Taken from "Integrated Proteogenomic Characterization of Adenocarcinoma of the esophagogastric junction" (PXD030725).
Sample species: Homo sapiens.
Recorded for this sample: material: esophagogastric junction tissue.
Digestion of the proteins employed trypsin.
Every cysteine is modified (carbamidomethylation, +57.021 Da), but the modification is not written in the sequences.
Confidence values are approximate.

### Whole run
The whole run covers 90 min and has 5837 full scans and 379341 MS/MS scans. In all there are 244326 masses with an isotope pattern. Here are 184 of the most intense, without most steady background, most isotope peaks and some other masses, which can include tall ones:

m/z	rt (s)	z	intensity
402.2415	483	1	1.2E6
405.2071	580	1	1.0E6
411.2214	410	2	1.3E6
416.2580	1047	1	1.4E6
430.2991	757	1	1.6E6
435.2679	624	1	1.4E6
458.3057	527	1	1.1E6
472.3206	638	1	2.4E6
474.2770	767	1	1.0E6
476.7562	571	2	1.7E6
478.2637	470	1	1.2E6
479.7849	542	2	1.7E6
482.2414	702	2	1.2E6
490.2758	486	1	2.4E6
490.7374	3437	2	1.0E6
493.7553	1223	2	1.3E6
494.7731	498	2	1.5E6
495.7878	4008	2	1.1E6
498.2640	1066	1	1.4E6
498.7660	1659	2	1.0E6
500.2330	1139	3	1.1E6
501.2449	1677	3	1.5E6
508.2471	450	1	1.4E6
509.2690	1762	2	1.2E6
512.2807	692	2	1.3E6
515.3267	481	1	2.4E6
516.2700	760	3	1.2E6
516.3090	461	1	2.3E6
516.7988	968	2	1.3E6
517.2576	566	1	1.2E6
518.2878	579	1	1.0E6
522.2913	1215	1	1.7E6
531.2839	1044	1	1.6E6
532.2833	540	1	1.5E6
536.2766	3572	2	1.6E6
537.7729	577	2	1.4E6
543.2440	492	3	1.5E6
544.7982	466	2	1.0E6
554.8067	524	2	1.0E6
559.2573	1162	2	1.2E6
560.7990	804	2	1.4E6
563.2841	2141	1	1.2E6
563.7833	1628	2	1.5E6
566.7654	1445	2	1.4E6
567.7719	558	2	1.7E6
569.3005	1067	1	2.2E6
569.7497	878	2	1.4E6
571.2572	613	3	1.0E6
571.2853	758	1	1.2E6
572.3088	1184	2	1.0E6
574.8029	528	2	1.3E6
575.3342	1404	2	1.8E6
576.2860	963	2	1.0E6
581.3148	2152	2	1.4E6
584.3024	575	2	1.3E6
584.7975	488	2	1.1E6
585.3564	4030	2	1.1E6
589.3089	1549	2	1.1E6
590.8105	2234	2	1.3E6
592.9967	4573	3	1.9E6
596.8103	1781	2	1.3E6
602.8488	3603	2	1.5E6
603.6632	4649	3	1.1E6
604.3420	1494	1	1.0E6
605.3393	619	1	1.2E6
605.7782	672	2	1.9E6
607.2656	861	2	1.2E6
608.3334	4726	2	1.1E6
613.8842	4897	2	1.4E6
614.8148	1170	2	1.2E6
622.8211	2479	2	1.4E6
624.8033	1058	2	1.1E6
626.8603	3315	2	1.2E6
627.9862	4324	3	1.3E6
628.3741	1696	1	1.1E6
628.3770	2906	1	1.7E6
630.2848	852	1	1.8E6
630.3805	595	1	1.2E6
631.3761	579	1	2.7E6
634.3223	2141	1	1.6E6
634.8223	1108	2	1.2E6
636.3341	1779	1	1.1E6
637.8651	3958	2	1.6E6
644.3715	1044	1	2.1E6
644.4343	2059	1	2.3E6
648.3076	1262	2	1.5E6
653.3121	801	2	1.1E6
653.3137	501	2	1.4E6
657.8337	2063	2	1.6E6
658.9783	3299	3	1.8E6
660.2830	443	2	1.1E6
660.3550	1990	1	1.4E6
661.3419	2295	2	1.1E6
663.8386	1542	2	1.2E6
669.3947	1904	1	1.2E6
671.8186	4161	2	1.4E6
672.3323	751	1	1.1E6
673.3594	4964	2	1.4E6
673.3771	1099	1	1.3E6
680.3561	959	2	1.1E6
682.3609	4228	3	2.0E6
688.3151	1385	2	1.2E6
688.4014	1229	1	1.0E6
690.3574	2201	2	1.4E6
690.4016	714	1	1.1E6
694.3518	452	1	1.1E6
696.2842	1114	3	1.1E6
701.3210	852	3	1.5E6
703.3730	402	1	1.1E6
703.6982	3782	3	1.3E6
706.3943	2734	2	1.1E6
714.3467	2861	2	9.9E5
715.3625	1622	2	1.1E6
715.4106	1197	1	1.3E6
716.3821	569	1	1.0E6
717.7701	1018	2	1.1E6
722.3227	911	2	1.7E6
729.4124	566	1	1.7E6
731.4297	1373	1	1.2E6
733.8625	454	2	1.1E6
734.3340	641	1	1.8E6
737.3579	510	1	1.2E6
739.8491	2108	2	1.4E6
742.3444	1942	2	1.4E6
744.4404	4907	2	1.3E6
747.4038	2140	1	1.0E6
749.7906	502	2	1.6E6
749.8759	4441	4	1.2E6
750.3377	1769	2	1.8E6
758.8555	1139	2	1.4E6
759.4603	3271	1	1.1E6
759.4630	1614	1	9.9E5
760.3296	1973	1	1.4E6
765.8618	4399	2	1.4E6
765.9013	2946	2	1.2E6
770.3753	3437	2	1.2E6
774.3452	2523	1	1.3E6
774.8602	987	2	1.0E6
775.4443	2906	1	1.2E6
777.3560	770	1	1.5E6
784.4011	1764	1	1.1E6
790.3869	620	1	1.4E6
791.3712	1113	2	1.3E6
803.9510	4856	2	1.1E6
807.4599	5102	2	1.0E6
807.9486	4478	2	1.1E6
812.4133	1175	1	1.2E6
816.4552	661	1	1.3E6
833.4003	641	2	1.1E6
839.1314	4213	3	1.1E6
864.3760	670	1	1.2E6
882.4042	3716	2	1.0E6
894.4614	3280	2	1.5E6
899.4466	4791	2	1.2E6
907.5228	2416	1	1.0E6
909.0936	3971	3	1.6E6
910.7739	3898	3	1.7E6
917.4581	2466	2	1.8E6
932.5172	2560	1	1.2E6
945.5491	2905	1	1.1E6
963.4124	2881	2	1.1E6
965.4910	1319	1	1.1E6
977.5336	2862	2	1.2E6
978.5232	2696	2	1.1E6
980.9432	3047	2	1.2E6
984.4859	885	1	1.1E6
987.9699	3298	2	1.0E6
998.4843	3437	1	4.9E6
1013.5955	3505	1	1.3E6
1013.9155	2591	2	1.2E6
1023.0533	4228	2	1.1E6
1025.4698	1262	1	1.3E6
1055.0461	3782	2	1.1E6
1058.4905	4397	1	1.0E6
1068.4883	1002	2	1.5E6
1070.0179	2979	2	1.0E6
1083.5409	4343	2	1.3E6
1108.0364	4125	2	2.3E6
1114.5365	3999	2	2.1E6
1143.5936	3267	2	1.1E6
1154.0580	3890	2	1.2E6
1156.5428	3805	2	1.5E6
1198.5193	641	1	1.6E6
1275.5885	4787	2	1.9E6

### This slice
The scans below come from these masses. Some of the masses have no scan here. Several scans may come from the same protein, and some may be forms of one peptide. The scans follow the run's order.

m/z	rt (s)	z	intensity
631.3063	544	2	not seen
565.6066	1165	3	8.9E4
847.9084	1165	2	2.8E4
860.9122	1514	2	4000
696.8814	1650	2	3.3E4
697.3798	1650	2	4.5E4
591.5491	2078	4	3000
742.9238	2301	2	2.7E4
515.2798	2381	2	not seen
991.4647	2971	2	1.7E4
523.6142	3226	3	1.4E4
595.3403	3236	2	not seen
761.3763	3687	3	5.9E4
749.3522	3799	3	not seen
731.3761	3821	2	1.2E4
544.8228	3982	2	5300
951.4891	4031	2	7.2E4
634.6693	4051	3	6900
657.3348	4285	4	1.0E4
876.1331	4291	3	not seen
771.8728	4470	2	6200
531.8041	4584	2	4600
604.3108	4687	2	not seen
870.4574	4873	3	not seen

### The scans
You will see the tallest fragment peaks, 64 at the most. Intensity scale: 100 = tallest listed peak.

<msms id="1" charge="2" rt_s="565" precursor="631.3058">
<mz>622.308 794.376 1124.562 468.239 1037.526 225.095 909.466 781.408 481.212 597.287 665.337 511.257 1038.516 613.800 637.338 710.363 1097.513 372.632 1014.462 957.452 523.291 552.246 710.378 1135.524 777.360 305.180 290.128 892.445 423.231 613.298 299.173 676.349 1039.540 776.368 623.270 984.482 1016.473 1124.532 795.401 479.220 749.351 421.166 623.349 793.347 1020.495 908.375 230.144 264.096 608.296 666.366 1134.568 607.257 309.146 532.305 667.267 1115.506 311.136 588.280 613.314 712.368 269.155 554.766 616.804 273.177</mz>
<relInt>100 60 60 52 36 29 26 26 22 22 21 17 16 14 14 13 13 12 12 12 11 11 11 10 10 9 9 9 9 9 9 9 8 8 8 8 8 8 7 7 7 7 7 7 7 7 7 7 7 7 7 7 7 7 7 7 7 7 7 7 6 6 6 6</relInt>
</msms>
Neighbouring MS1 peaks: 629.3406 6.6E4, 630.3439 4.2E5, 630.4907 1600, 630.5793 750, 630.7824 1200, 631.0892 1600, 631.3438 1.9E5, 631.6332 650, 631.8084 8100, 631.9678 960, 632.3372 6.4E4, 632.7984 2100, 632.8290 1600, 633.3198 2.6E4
Explained peaks: 225.095: b2; 305.180: y3; 468.239: y4; 479.220: b8(2+); 481.212: b4; 552.246: b5; 597.287: y5; 622.308: precursor-H2O(2+); 637.338: a6; 665.337: b6; 710.378: y6; 776.368: b7-H2O; 777.360: b7-NH3; 781.408: y7; 794.376: b7; 892.445: y8-NH3; 909.466: y8; 957.452: b8; 1014.462: b9; 1020.495: y9-NH3; 1037.526: y9; 1097.513: b10-H2O; 1115.506: b10; 1124.562: y10
Ranking:
1. HSQQALEYGTK [0.99]
Source protein: Succinate--CoA ligase [ADP/GDP-forming] subunit alpha, mitochondrial (SUCLG1, P53597)

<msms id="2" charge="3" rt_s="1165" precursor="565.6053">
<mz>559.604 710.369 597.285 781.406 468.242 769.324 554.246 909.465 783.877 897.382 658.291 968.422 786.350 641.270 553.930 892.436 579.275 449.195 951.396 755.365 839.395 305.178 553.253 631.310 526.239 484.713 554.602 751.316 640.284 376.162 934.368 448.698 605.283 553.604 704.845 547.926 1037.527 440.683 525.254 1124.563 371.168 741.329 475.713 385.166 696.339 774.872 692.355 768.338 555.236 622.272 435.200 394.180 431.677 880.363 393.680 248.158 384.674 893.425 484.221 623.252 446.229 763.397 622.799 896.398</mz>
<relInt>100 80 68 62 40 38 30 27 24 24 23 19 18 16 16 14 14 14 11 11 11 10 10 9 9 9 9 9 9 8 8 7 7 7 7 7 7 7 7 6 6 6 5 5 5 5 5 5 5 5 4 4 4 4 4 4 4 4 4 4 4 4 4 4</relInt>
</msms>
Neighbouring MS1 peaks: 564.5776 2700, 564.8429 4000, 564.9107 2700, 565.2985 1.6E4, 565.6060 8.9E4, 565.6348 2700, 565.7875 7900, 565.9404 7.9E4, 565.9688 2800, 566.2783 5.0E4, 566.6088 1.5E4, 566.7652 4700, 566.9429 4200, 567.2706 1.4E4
Compared with scan 1, this peptide measures about 433.20 Da heavier. Shared peaks include that scan's y3, y4, y5, y6, y7, y8, y9 and y10. Moved by the same mass: scan 1's b2 to 658.291 (b6 here).
Explained peaks: 248.158: y2; 305.178: y3; 384.674: b7-H2O(2+); 385.166: b7-NH3(2+); 393.680: b7(2+); 394.180: b7(2+) isotope; 446.229: y8-H2O(2+); 448.698: b8-H2O(2+); 449.195: b8-NH3(2+); 468.242: y4; 484.221: b9-H2O(2+); 484.713: b9-NH3(2+); 553.253: b5-H2O; 559.604: precursor-H2O(3+); 579.275: y5-H2O; 597.285: y5; 605.283: b11-H2O(2+); 622.799: y11-NH3(2+); 631.310: y11(2+); 640.284: b6-H2O; 641.270: b6-NH3; 658.291: b6; 692.355: y6-H2O; 704.845: y12(2+); 710.369: y6; 755.365: y13(2+); 763.397: y7-H2O; 768.338: b7-H2O; 769.324: b7-NH3; 781.406: y7; 783.877: y14(2+); 786.350: b7; 892.436: y8-NH3; 896.398: b8-H2O; 897.382: b8-NH3; 909.465: y8; 968.422: b9-NH3; 1037.527: y9; 1124.563: y10
Ranking:
1. QGTFHSQQALEYGTK [0.99]
Source protein: Succinate--CoA ligase [ADP/GDP-forming] subunit alpha, mitochondrial (SUCLG1, P53597)

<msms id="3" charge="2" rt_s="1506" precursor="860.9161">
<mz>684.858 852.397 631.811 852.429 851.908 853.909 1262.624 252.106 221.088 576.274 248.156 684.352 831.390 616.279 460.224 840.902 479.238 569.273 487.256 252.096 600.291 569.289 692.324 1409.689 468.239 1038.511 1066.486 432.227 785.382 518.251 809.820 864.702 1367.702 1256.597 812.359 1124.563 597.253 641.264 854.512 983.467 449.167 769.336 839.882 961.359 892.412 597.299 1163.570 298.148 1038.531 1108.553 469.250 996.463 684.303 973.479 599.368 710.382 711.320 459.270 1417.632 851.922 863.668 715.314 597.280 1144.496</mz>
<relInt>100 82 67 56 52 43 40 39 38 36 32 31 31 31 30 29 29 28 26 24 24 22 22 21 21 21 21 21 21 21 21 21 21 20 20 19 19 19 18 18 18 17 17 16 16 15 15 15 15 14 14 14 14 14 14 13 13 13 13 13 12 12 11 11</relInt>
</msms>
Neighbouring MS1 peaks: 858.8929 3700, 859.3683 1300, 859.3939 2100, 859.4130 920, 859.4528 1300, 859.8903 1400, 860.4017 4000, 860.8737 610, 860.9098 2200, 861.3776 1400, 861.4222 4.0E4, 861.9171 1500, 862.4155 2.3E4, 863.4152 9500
Explained peaks: 248.156: y2; 460.224: b4; 468.239: y4; 597.280: b5; 684.303: b6; 710.382: y6; 812.359: b7; 851.908: precursor-H2O(2+); 852.397: precursor-NH3(2+); 1124.563: b10
Ranking:
1. [+26.0157]-QGTFHSQQALEYGTK [0.45]
Source protein: Succinate--CoA ligase [ADP/GDP-forming] subunit alpha, mitochondrial (SUCLG1, P53597), if the peptide is right

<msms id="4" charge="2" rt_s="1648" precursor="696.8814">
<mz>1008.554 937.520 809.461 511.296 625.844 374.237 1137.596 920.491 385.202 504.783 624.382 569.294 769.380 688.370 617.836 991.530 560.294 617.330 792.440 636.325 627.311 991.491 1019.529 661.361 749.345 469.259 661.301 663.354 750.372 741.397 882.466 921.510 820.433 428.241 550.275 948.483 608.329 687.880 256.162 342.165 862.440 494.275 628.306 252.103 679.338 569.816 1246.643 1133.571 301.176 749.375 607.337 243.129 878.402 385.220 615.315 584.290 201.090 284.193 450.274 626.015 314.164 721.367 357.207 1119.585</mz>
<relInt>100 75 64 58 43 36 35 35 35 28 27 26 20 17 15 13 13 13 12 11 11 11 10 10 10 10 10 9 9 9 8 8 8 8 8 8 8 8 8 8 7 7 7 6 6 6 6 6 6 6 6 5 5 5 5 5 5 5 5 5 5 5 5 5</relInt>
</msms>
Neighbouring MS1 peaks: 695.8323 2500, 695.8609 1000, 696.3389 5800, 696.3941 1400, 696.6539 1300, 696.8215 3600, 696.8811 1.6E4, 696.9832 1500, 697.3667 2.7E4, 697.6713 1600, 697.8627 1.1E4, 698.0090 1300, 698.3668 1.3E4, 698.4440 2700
Explained peaks: 256.162: b3; 357.207: y3-NH3; 374.237: y3; 385.202: b4; 469.259: y8(2+); 494.275: y4-NH3; 504.783: y9(2+); 511.296: y4; 560.294: y10-H2O(2+); 569.294: y10(2+); 615.315: b12-NH3(2+); 617.330: y11-NH3(2+); 617.836: y11-NH3(2+) isotope; 624.382: y5; 625.844: y11(2+); 661.361: y12(2+); 687.880: precursor-H2O(2+); 688.370: precursor-NH3(2+); 769.380: b8; 792.440: y7-NH3; 809.461: y7; 882.466: b9; 920.491: y8-NH3; 937.520: y8; 991.530: y9-NH3; 1008.554: y9; 1019.529: b10; 1119.585: y10-H2O; 1133.571: b11; 1137.596: y10; 1246.643: b12
Ranking:
1. AALEAQNALHNIK [0.99]
Source protein: CUGBP Elav-like family member 2 (CELF2, O95319)

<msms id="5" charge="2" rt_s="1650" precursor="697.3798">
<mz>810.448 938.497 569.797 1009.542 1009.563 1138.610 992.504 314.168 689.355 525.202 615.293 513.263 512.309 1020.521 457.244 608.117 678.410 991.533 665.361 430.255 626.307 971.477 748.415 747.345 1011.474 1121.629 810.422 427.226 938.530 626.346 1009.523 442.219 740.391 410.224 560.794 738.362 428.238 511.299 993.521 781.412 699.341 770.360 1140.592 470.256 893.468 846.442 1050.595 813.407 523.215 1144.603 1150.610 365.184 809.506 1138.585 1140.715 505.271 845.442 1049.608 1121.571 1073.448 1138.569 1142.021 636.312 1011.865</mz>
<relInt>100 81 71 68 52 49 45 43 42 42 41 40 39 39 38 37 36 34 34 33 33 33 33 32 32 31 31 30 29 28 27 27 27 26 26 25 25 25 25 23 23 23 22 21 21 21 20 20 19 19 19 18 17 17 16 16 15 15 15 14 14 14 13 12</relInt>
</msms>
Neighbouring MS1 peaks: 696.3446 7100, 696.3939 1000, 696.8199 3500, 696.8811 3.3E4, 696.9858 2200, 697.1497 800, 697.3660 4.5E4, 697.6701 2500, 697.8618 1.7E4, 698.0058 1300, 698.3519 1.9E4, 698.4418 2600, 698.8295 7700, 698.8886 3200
Relative to scan 4, the neutral mass is about 1.00 Da heavier. Shared peaks include scan 4's y4. Shifted by that mass: scan 4's b8 to 770.360, b10 to 1020.521, y7 to 810.448, y8 to 938.497, y9 to 1009.542.
Explained peaks: 505.271: y9(2+); 511.299: y4; 560.794: y10-H2O(2+); 569.797: y10(2+); 626.346: y11(2+); 699.341: b7; 770.360: b8; 810.448: y7; 938.497: y8; 992.504: y9-NH3; 1009.542: y9; 1020.521: b10; 1121.571: y10-NH3; 1138.585: y10
Ranking:
1. AALEAQN[+0.9840]ALHNIK [0.95]
Source protein: CUGBP Elav-like family member 2 (CELF2, O95319)

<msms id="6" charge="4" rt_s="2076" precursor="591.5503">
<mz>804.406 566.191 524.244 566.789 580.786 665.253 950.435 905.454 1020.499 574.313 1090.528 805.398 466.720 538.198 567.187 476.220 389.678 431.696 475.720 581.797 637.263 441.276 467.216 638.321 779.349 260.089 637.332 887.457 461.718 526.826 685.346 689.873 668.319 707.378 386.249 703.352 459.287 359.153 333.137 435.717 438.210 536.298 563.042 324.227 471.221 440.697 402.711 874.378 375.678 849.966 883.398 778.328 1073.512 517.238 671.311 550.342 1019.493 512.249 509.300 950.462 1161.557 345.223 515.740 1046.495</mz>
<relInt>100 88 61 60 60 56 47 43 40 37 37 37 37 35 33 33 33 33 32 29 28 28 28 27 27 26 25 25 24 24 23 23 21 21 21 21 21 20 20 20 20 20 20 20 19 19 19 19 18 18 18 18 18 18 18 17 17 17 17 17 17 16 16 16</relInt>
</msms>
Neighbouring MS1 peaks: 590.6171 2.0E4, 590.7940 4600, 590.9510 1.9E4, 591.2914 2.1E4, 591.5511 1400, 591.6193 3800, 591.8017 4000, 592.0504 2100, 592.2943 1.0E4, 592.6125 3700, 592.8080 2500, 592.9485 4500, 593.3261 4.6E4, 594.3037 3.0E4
Explained peaks: 324.227: int. PLL; 333.137: b5(2+); 389.678: b6(2+); 402.711: y7(2+); 441.276: y4-H2O; 459.287: y4; 466.720: b8-H2O(2+); 475.720: b8(2+); 476.220: b8(2+) isotope; 524.244: b9(2+); 538.198: a4; 566.191: b4; 574.313: y5; 580.786: b10(2+); 637.263: a5; 637.332: b11(2+); 665.253: b5; 685.346: y6-H2O; 703.352: y6; 707.378: y13(2+); 804.406: y7; 849.966: y16(2+); 887.457: y8-H2O; 905.454: y8; 950.435: b8; 1019.493: y9; 1073.512: y10-NH3; 1090.528: y10
Ranking:
1. HCMHVLTAPLLANTTEDKPSK [0.99]
Source protein: Serine/threonine-protein phosphatase 4 regulatory subunit 3A (PPP4R3A, Q6IN85)

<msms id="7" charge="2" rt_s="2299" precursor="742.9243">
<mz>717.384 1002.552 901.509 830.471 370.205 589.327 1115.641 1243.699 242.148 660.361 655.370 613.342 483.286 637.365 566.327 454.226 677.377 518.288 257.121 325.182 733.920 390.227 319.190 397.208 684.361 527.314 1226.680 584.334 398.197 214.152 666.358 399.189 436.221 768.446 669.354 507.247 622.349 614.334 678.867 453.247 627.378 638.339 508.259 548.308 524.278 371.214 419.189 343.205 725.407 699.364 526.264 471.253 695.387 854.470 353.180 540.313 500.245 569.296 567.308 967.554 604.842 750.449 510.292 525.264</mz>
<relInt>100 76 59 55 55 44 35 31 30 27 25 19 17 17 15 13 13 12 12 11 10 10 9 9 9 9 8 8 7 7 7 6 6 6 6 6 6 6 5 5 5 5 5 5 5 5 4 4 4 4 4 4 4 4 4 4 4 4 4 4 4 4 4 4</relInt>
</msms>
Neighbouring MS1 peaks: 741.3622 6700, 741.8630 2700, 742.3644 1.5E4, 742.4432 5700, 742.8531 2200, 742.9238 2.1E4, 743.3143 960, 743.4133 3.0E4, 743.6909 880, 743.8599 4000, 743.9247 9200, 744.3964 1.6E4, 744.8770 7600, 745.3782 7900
Explained peaks: 214.152: a2; 242.148: b2; 257.121: int. QQ; 319.190: y3; 353.180: b3-NH3; 370.205: b3; 390.227: y4; 471.253: int. QQLT; 483.286: b4; 518.288: y5; 566.327: b5-H2O; 567.308: b5-NH3; 584.334: b5; 589.327: y6; 613.342: y13-H2O(2+); 622.349: y13(2+); 627.378: a6; 637.365: b6-H2O; 638.339: b6-NH3; 655.370: b6; 660.361: y7; 677.377: y14-H2O(2+); 699.364: y8-H2O; 717.384: y8; 733.920: precursor-H2O(2+); 750.449: b7-H2O; 768.446: b7; 830.471: y9; 901.509: y10; 967.554: b10; 1002.552: y11; 1115.641: y12; 1226.680: y13-NH3; 1243.699: y13
Ranking:
1. IQQLTALGAAQATAK [0.99]
Source protein: Prefoldin subunit 5 (PFDN5, Q99471)

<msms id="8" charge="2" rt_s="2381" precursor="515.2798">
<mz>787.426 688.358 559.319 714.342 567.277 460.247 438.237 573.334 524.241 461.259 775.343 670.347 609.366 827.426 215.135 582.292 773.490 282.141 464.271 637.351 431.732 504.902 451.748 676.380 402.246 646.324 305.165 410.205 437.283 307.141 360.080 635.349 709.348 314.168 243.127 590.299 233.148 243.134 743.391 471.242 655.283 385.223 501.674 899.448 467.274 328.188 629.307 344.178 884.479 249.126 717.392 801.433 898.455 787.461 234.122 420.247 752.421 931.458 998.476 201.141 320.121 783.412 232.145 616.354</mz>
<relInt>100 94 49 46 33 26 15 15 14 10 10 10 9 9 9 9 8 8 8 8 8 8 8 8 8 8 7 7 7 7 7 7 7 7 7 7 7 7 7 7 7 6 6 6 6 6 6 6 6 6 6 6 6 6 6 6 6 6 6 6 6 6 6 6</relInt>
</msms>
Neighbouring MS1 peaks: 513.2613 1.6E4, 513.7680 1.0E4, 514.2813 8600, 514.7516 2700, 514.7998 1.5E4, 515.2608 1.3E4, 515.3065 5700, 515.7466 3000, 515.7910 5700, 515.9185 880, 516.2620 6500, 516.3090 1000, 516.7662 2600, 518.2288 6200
Explained peaks: 215.135: a2; 232.145: y2; 243.134: b2; 460.247: y4; 471.242: b4; 559.319: y5; 670.347: y6-H2O; 688.358: y6; 787.426: y7
Ranking:
1. EIVEVLDGR [0.99]
Source protein: Coiled-coil and C2 domain-containing protein 1B (CC2D1B, Q5T0F9)

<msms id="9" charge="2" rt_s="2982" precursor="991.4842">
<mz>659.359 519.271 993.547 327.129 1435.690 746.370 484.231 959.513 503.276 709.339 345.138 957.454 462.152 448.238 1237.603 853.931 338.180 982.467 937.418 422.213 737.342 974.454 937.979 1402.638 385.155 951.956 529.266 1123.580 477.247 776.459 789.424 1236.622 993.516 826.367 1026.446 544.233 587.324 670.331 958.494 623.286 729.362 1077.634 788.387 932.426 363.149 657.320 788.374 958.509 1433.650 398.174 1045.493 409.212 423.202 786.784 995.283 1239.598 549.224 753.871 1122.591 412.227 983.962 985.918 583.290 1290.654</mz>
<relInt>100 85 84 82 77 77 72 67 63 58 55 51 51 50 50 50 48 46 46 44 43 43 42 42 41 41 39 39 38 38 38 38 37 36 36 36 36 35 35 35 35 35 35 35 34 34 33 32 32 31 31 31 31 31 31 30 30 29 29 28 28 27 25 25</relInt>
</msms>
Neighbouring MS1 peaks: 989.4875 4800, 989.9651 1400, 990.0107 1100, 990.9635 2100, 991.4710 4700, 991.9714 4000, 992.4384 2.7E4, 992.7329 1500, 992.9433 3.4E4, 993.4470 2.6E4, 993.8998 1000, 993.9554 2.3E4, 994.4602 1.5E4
Explained peaks: 338.180: y2; 345.138: b4-H2O; 363.149: b4; 409.212: y3; 529.266: b6-H2O; 657.320: b7-H2O; 659.359: y5; 709.339: y12-H2O(2+); 746.370: b8; 753.871: y13(2+); 853.931: y15(2+); 958.509: y8; 982.467: precursor-H2O(2+); 1236.622: y10; 1435.690: y12
Ranking:
1. SSTSIAQADYGLEHLAYR [0.99]
Source protein: Methionine synthase (MTR, Q99707)

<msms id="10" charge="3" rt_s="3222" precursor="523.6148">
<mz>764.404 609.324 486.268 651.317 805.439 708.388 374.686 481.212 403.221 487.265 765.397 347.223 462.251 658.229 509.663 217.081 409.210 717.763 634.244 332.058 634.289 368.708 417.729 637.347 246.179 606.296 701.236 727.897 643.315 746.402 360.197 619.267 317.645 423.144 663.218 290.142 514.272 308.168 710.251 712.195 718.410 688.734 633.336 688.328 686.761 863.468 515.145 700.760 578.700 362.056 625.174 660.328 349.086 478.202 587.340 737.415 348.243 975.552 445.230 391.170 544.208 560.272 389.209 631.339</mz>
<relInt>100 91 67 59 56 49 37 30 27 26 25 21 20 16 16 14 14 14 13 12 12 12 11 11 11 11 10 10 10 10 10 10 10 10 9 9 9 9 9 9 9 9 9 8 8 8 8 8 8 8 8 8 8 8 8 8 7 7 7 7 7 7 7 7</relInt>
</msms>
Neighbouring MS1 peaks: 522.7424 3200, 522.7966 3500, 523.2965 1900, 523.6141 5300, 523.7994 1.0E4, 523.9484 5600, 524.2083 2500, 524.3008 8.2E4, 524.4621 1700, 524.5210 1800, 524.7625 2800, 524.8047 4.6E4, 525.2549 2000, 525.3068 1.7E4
Explained peaks: 217.081: int. N[+0.9840]T; 246.179: y2; 308.168: int. HLG; 317.645: b7-NH3(2+); 347.223: y3; 403.221: y7(2+); 445.230: y4-NH3; 462.251: y4; 481.212: b5; 560.272: int. PVFN[+0.9840]T; 609.324: y5; 634.289: b7-NH3; 651.317: b7; 708.388: y6; 727.897: y13(2+); 764.404: b8; 805.439: y7; 975.552: y9
Ranking:
1. GGQTHLGLPVFN[+0.9840]TVK [0.98]
Source protein: Succinate--CoA ligase [ADP/GDP-forming] subunit alpha, mitochondrial (SUCLG1, P53597)

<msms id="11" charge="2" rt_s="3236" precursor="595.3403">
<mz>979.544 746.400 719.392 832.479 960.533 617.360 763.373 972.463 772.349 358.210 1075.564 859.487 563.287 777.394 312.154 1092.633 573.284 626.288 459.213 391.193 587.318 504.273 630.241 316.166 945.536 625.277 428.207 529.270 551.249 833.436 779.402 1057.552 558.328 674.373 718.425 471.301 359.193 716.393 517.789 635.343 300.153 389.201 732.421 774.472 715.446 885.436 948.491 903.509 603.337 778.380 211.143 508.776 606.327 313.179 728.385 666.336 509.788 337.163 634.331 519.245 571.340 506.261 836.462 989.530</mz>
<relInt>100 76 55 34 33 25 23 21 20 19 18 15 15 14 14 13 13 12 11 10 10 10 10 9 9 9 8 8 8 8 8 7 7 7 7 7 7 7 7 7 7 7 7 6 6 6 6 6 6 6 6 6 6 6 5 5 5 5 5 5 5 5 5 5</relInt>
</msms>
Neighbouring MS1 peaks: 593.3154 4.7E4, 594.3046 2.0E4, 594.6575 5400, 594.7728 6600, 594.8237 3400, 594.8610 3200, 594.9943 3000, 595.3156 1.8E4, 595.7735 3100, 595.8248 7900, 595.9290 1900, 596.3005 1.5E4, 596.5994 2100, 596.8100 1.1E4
Explained peaks: 211.143: b2; 358.210: b3; 359.193: int. ISGT; 471.301: b4; 558.328: b5; 716.393: b7; 719.392: y7; 832.479: y8; 979.544: y9; 1092.633: y10
Ranking:
1. PIFISGTIVDK [0.99]
Source protein: Methionine synthase (MTR, Q99707)

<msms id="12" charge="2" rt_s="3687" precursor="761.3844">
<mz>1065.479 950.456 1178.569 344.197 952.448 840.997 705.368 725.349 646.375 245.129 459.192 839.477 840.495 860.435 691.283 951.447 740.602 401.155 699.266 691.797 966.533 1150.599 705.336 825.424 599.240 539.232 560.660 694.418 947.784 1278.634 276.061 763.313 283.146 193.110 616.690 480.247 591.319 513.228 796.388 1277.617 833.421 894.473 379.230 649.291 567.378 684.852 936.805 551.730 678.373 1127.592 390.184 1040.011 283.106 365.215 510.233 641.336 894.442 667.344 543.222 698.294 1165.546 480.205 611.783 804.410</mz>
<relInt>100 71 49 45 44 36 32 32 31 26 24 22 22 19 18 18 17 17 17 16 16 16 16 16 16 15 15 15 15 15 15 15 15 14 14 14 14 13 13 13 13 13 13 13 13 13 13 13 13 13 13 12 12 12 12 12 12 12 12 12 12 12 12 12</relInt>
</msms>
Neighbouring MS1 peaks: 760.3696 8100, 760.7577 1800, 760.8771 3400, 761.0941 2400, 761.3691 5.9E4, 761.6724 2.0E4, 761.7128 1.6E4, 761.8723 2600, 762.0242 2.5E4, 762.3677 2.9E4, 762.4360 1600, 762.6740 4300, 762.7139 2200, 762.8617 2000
Explained peaks: 245.129: b2; 344.197: b3; 705.368: y6; 950.456: y9; 1065.479: y10; 1178.569: y11; 1277.617: y12
Ranking:
1. IMVLDGGMGTMIQR [0.90]
Source protein: Methionine synthase (MTR, Q99707)

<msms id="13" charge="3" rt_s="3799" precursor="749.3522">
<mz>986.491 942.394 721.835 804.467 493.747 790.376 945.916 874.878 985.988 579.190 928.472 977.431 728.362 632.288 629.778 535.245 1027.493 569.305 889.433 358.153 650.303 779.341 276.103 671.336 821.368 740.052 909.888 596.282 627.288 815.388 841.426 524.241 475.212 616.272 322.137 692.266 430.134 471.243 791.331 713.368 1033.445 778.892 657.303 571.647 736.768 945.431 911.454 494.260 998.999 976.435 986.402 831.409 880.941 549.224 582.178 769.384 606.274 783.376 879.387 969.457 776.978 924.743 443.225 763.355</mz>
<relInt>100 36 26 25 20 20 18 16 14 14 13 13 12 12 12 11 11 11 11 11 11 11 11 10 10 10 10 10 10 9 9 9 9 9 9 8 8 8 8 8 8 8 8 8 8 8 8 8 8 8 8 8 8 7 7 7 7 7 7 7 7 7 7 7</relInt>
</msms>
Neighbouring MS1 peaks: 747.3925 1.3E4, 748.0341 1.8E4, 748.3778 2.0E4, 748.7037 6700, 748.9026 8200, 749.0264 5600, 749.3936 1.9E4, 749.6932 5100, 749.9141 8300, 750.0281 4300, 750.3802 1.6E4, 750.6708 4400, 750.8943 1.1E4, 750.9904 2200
Explained peaks: 276.103: b3; 493.747: y8(2+); 579.190: b6; 671.336: y12(2+); 692.266: b7; 728.362: y13(2+); 769.384: y14-NH3(2+); 790.376: y6; 791.331: b8; 889.433: y7; 928.472: y17(2+); 969.457: y8-NH3; 976.435: b10; 985.988: y18(2+); 986.491: y8; 1033.445: b11
Ranking:
1. SGMDMGIVNAGNLPVYDDIHK [0.99]
Source protein: Methionine synthase (MTR, Q99707)

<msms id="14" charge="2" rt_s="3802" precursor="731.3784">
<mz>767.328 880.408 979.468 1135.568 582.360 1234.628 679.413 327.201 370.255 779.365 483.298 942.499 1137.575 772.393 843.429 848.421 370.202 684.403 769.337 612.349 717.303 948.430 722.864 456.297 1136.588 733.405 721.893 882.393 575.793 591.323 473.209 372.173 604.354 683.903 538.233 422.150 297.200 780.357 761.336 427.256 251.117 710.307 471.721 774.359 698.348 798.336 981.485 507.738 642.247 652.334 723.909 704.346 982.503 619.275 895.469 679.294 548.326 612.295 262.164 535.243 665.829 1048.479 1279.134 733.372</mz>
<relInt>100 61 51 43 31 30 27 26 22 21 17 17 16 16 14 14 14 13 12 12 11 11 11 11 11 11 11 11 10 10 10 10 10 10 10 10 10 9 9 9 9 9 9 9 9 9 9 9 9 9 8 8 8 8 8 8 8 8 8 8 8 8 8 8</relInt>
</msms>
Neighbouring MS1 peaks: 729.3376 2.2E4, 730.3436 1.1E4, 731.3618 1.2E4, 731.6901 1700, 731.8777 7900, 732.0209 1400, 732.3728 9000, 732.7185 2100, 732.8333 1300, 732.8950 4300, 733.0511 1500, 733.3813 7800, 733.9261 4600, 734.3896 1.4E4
Explained peaks: 327.201: b3; 483.298: b5; 582.360: b6; 710.307: y5; 722.864: precursor-NH3(2+); 767.328: y6; 880.408: y7; 895.469: b9-NH3; 979.468: y8; 1135.568: y10; 1234.628: y11
Ranking:
1. NIVGVVLGCNNFR [0.99]
Source protein: Methionine synthase (MTR, Q99707)

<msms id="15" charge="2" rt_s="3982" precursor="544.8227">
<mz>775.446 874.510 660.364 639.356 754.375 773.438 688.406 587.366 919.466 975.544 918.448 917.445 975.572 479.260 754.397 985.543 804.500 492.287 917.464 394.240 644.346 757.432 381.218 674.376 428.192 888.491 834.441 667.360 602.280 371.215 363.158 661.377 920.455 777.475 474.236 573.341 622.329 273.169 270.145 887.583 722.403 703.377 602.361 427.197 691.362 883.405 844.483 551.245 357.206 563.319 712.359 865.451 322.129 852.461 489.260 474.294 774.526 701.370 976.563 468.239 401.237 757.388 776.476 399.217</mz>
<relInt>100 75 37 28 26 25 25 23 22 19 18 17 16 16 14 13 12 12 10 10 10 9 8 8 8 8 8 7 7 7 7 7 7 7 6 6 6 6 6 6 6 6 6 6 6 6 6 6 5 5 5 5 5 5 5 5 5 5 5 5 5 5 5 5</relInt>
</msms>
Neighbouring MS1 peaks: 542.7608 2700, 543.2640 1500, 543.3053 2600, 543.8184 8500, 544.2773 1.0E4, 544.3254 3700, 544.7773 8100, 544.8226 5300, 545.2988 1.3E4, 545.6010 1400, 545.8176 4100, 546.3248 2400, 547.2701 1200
Explained peaks: 401.237: b4; 474.236: int. VSTW; 587.366: y4; 688.406: y5; 757.432: y6-H2O; 775.446: y6; 874.510: y7; 975.572: y8
Ranking:
1. LTVSTWLLR [0.99]
Source protein: Lysophosphatidic acid receptor 1 (LPAR1, Q92633)

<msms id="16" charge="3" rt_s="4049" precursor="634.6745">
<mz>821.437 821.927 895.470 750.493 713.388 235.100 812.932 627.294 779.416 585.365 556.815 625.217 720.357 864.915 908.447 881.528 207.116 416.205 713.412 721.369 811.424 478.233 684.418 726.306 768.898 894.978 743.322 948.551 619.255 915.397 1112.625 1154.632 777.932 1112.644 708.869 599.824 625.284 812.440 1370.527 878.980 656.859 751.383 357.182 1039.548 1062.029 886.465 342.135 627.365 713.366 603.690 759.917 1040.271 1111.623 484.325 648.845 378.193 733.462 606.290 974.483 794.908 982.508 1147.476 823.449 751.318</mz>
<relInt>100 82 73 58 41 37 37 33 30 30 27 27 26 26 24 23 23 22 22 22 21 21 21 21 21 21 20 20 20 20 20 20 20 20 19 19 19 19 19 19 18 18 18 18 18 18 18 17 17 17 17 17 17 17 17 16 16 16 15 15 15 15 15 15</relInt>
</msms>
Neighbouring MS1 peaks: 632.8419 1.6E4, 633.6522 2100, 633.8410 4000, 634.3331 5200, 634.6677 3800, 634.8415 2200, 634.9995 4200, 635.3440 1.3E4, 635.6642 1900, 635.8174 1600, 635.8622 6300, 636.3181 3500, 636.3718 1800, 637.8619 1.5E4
Explained peaks: 599.824: y10(2+); 656.859: y11(2+); 713.388: y12(2+); 733.462: y6-NH3; 750.493: y6; 768.898: y13-H2O(2+); 777.932: y13(2+); 812.440: y14-H2O(2+); 812.932: y14-NH3(2+); 821.437: y14(2+); 881.528: y7; 886.465: y15-NH3(2+); 894.978: y15(2+); 1111.623: y9; 1112.625: y9 isotope
Ranking:
1. IFSELNSTEMHLIIVR [0.99]
Source protein: Coiled-coil and C2 domain-containing protein 1B (CC2D1B, Q5T0F9)

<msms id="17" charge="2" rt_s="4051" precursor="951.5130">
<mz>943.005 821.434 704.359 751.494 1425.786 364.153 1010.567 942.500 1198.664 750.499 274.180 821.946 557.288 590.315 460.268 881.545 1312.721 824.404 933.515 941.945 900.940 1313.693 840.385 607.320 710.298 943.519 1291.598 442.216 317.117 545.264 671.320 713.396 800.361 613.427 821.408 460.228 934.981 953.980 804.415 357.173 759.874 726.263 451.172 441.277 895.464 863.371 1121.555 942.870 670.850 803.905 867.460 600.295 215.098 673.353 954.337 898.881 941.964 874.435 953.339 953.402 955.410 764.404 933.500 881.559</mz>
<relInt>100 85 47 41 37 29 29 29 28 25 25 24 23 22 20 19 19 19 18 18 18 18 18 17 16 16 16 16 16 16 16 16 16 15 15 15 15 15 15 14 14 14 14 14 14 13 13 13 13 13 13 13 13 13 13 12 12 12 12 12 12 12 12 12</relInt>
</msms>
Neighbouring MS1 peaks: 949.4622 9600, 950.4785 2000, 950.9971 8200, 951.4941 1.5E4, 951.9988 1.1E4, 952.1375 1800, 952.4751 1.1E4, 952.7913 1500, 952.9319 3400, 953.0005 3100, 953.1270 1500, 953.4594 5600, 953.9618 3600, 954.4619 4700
Same neutral mass as scan 16, at another charge and at about the same time. Recurring here: scan 16's y6, y7, y12(2+) and y14(2+).
Explained peaks: 357.173: int. ELN; 364.153: int. FSE; 590.315: b5; 613.427: y5; 704.359: b6; 713.396: y12(2+); 750.499: y6; 821.434: y14(2+); 874.435: b8-H2O; 881.545: y7; 942.500: precursor-H2O(2+); 943.005: precursor-NH3(2+); 1010.567: y8; 1198.664: y10; 1312.721: y11; 1425.786: y12
Ranking:
1. IFSELNSTEMHLIIVR [0.99]
Source protein: Coiled-coil and C2 domain-containing protein 1B (CC2D1B, Q5T0F9)

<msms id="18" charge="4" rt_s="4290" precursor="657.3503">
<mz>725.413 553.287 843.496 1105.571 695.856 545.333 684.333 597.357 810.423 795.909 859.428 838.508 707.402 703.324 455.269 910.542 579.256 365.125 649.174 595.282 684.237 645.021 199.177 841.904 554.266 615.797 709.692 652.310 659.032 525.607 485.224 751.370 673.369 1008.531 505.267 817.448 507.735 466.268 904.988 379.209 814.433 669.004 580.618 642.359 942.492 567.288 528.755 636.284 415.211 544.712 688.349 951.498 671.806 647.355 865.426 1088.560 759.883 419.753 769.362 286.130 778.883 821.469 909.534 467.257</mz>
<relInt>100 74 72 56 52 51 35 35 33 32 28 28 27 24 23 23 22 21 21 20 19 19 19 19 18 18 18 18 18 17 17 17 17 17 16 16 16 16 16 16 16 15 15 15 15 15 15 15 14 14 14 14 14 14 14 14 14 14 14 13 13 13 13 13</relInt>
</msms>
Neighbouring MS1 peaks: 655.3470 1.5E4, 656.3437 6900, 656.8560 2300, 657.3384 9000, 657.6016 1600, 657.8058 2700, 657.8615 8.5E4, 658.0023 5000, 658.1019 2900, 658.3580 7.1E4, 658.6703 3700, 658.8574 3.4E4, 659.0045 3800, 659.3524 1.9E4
Explained peaks: 466.268: b4-H2O; 467.257: b4-NH3; 553.287: y9(2+); 597.357: b5; 673.369: y5; 695.856: y12(2+); 707.402: b6-H2O; 725.413: b6; 751.370: y13-NH3(2+); 759.883: y13(2+); 810.423: y6; 821.469: b7-NH3; 838.508: b7; 859.428: y15(2+); 909.534: b8; 942.492: y17-H2O(2+); 951.498: y17(2+); 1008.531: y8; 1088.560: y9-NH3; 1105.571: y9
Ranking:
1. QLEILQLAQAQGLDPPTHHFELK [0.90]
Source protein: Coiled-coil and C2 domain-containing protein 1B (CC2D1B, Q5T0F9)

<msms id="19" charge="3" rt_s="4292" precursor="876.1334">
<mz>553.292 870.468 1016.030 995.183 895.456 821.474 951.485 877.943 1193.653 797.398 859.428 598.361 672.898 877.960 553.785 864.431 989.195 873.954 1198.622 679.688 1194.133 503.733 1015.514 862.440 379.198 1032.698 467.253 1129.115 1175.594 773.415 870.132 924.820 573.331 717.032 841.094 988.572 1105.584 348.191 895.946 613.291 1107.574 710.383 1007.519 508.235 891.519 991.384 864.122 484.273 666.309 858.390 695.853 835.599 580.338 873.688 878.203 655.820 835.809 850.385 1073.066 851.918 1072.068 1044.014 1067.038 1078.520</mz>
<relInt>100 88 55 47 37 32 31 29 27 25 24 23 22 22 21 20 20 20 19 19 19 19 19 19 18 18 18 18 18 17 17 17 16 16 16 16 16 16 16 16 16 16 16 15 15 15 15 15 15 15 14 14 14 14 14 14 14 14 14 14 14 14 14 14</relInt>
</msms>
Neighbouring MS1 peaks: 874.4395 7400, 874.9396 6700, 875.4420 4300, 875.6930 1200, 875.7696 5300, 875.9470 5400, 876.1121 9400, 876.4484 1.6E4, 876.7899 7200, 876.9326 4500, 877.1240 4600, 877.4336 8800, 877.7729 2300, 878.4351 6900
The same neutral mass as scan 18, at another charge and at about the same time. Shared peaks include scan 18's y9, y9(2+), y12(2+), y15(2+) and y17(2+).
Explained peaks: 467.253: b4-NH3; 484.273: b4; 553.292: y9(2+); 580.338: b5-NH3; 695.853: y12(2+); 821.474: b7-NH3; 859.428: y15(2+); 870.132: precursor-H2O(3+); 870.468: precursor-NH3(3+); 891.519: b8-H2O; 951.485: y17(2+); 1015.514: y18(2+); 1072.068: y19(2+); 1105.584: y9; 1175.594: b21-NH3(2+)
Ranking:
1. QLEILQLAQAQGLDPPTHHFELK [0.90]
Source protein: Coiled-coil and C2 domain-containing protein 1B (CC2D1B, Q5T0F9)

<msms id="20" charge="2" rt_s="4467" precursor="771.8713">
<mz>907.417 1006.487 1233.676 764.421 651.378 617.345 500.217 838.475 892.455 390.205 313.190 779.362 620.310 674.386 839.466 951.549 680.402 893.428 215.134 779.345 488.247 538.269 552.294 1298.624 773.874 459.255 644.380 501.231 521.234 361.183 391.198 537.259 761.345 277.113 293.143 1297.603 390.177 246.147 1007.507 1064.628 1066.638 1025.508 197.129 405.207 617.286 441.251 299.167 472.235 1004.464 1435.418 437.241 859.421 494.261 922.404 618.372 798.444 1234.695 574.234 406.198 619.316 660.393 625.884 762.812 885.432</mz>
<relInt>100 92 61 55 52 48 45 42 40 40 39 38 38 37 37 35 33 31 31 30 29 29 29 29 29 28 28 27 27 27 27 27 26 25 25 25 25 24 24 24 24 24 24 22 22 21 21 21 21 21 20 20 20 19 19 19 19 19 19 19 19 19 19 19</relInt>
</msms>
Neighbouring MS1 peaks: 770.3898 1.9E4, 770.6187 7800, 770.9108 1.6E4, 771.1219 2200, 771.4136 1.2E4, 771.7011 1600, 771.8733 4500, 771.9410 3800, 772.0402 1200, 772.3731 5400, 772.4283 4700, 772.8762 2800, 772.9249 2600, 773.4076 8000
Explained peaks: 246.147: y2; 390.205: b3; 391.198: int. VYQ; 488.247: int. PYGAV; 501.231: b4-H2O; 537.259: y4; 619.316: y5-NH3; 761.345: b6-H2O; 779.362: b6; 907.417: b8; 1006.487: b9; 1297.603: b11
Ranking:
1. ELFEPYGAVYQIN [0.45]
Source protein: CUGBP Elav-like family member 2 (CELF2, O95319), if the peptide is right

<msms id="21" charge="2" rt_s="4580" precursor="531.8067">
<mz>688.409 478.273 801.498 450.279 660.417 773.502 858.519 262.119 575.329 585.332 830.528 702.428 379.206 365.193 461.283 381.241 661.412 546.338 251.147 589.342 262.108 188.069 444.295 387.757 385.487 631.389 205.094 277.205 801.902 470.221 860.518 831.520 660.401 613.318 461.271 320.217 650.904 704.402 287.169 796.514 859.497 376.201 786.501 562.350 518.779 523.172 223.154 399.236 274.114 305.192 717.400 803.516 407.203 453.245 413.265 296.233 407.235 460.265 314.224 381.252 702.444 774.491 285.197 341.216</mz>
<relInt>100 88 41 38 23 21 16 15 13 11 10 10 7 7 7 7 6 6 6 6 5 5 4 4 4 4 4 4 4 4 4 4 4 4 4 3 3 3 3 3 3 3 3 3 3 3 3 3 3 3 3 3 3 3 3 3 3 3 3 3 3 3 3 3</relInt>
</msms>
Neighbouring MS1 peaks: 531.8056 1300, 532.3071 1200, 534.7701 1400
Explained peaks: 205.094: y1; 223.154: a2; 251.147: b2; 262.119: y2; 341.216: int. LAGV; 379.206: b4; 450.279: a5; 460.265: b5-H2O; 478.273: b5; 575.329: b6; 585.332: y5; 660.417: a7; 688.409: b7; 773.502: a8; 801.498: b8; 858.519: b9
Ranking:
1. HLAGVPLIGW [0.99]
Source protein: N-acylneuraminate cytidylyltransferase (CMAS, Q8NFW8)

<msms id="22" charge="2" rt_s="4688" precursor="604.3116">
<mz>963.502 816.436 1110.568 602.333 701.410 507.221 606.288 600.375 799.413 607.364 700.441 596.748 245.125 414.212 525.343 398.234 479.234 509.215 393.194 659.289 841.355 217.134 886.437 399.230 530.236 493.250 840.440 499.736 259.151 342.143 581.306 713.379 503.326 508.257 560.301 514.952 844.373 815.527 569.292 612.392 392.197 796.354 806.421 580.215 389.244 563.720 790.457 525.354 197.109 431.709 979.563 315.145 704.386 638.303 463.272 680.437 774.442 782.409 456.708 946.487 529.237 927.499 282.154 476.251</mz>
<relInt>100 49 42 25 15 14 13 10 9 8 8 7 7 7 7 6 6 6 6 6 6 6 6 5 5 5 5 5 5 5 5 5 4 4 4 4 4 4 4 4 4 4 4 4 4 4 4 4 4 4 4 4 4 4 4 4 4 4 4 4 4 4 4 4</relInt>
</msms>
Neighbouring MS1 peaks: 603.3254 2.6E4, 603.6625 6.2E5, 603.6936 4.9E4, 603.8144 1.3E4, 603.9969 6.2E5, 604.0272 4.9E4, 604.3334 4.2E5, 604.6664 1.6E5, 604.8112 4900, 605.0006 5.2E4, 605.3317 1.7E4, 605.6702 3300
Explained peaks: 217.134: a2; 245.125: b2; 315.145: int. WQ; 392.197: b3; 399.230: y3-NH3; 414.212: int. VWQ; 507.221: b4; 529.237: int. DVWQ; 602.333: y4; 606.288: b5; 701.410: y5; 799.413: y6-NH3; 816.436: y6; 946.487: y7-NH3; 963.502: y7; 1110.568: y8
Ranking:
1. PFFDVWQLR [0.99]
Source protein: Methionine synthase (MTR, Q99707)

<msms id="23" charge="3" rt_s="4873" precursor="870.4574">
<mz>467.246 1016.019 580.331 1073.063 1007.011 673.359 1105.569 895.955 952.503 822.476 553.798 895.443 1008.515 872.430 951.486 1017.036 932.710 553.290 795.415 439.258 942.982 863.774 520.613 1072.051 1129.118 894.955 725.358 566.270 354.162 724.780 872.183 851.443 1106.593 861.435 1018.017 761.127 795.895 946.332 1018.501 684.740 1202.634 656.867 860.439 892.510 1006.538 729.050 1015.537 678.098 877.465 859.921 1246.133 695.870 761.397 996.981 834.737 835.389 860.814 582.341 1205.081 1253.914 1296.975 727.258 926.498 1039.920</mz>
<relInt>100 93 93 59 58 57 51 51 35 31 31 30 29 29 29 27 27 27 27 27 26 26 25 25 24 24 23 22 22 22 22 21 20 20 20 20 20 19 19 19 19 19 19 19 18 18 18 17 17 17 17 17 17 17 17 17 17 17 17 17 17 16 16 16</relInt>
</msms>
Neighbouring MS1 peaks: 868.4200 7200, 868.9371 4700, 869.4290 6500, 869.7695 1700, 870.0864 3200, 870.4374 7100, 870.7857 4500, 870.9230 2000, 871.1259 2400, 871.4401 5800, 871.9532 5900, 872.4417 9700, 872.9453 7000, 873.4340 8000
Against scan 18, the neutral mass is about 17.02 Da lighter. The peaks in common include that scan's y5, y8, y9, y9(2+), y12(2+) and y17(2+). Shifted by that mass: that scan's b5 to 580.331, b8 to 892.510.
Explained peaks: 354.162: b3; 467.246: b4; 553.290: y9(2+); 580.331: b5; 673.359: y5; 695.870: y12(2+); 795.415: y14(2+); 892.510: b8; 894.955: y16(2+); 942.982: y17-NH3(2+); 951.486: y17(2+); 1006.538: y18-H2O(2+); 1007.011: y18-NH3(2+); 1008.515: y8; 1015.537: y18(2+); 1072.051: y19(2+); 1105.569: y9; 1202.634: b11-NH3
Ranking:
1. [-17.0265]-QLEILQLAQAQGLDPPTHHFELK [0.99]
Source protein: Coiled-coil and C2 domain-containing protein 1B (CC2D1B, Q5T0F9)

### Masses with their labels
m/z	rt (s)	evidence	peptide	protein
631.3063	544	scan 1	HSQQALEYGTK	SUCLG1
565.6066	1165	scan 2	QGTFHSQQALEYGTK	SUCLG1
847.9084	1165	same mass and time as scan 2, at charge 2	QGTFHSQQALEYGTK	SUCLG1
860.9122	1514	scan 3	[+26.0157]-QGTFHSQQALEYGTK (only a guess)	SUCLG1, if the peptide is right
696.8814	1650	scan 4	AALEAQNALHNIK	CELF2
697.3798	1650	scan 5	AALEAQN[+0.9840]ALHNIK	CELF2
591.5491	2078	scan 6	HCMHVLTAPLLANTTEDKPSK	PPP4R3A
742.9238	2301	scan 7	IQQLTALGAAQATAK	PFDN5
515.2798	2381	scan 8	EIVEVLDGR	CC2D1B
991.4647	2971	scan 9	SSTSIAQADYGLEHLAYR	MTR
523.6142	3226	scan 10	GGQTHLGLPVFN[+0.9840]TVK	SUCLG1
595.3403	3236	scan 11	PIFISGTIVDK	MTR
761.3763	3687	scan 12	IMVLDGGMGTMIQR	MTR
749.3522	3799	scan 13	SGMDMGIVNAGNLPVYDDIHK	MTR
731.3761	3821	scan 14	NIVGVVLGCNNFR	MTR
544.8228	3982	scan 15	LTVSTWLLR	LPAR1
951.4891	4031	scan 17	IFSELNSTEMHLIIVR	CC2D1B
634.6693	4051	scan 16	IFSELNSTEMHLIIVR	CC2D1B
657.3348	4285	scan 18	QLEILQLAQAQGLDPPTHHFELK	CC2D1B
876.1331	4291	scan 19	QLEILQLAQAQGLDPPTHHFELK	CC2D1B
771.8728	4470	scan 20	ELFEPYGAVYQIN (only a guess)	CELF2, if the peptide is right
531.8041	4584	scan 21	HLAGVPLIGW	CMAS
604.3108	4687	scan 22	PFFDVWQLR	MTR
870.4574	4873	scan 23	[-17.0265]-QLEILQLAQAQGLDPPTHHFELK	CC2D1B

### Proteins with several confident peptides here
- Scans 1, 2 and 10: 3 peptides of Succinate--CoA ligase [ADP/GDP-forming] subunit alpha, mitochondrial (SUCLG1, P53597). These scans cover residues 67-81 and 91-105 of its 346 residues. Scan 3 may belong here too.
- Scans 8, 16, 17, 18, 19 and 23: 3 peptides of Coiled-coil and C2 domain-containing protein 1B (CC2D1B, Q5T0F9). These scans cover residues 663-685, 692-707 and 813-821 of its 858 residues.
- Scans 9, 11, 12, 13, 14 and 22: 6 peptides of Methionine synthase (MTR, Q99707). These scans cover residues 30-43, 99-116, 221-231, 605-625, 790-802 and 977-985 of its 1265 residues.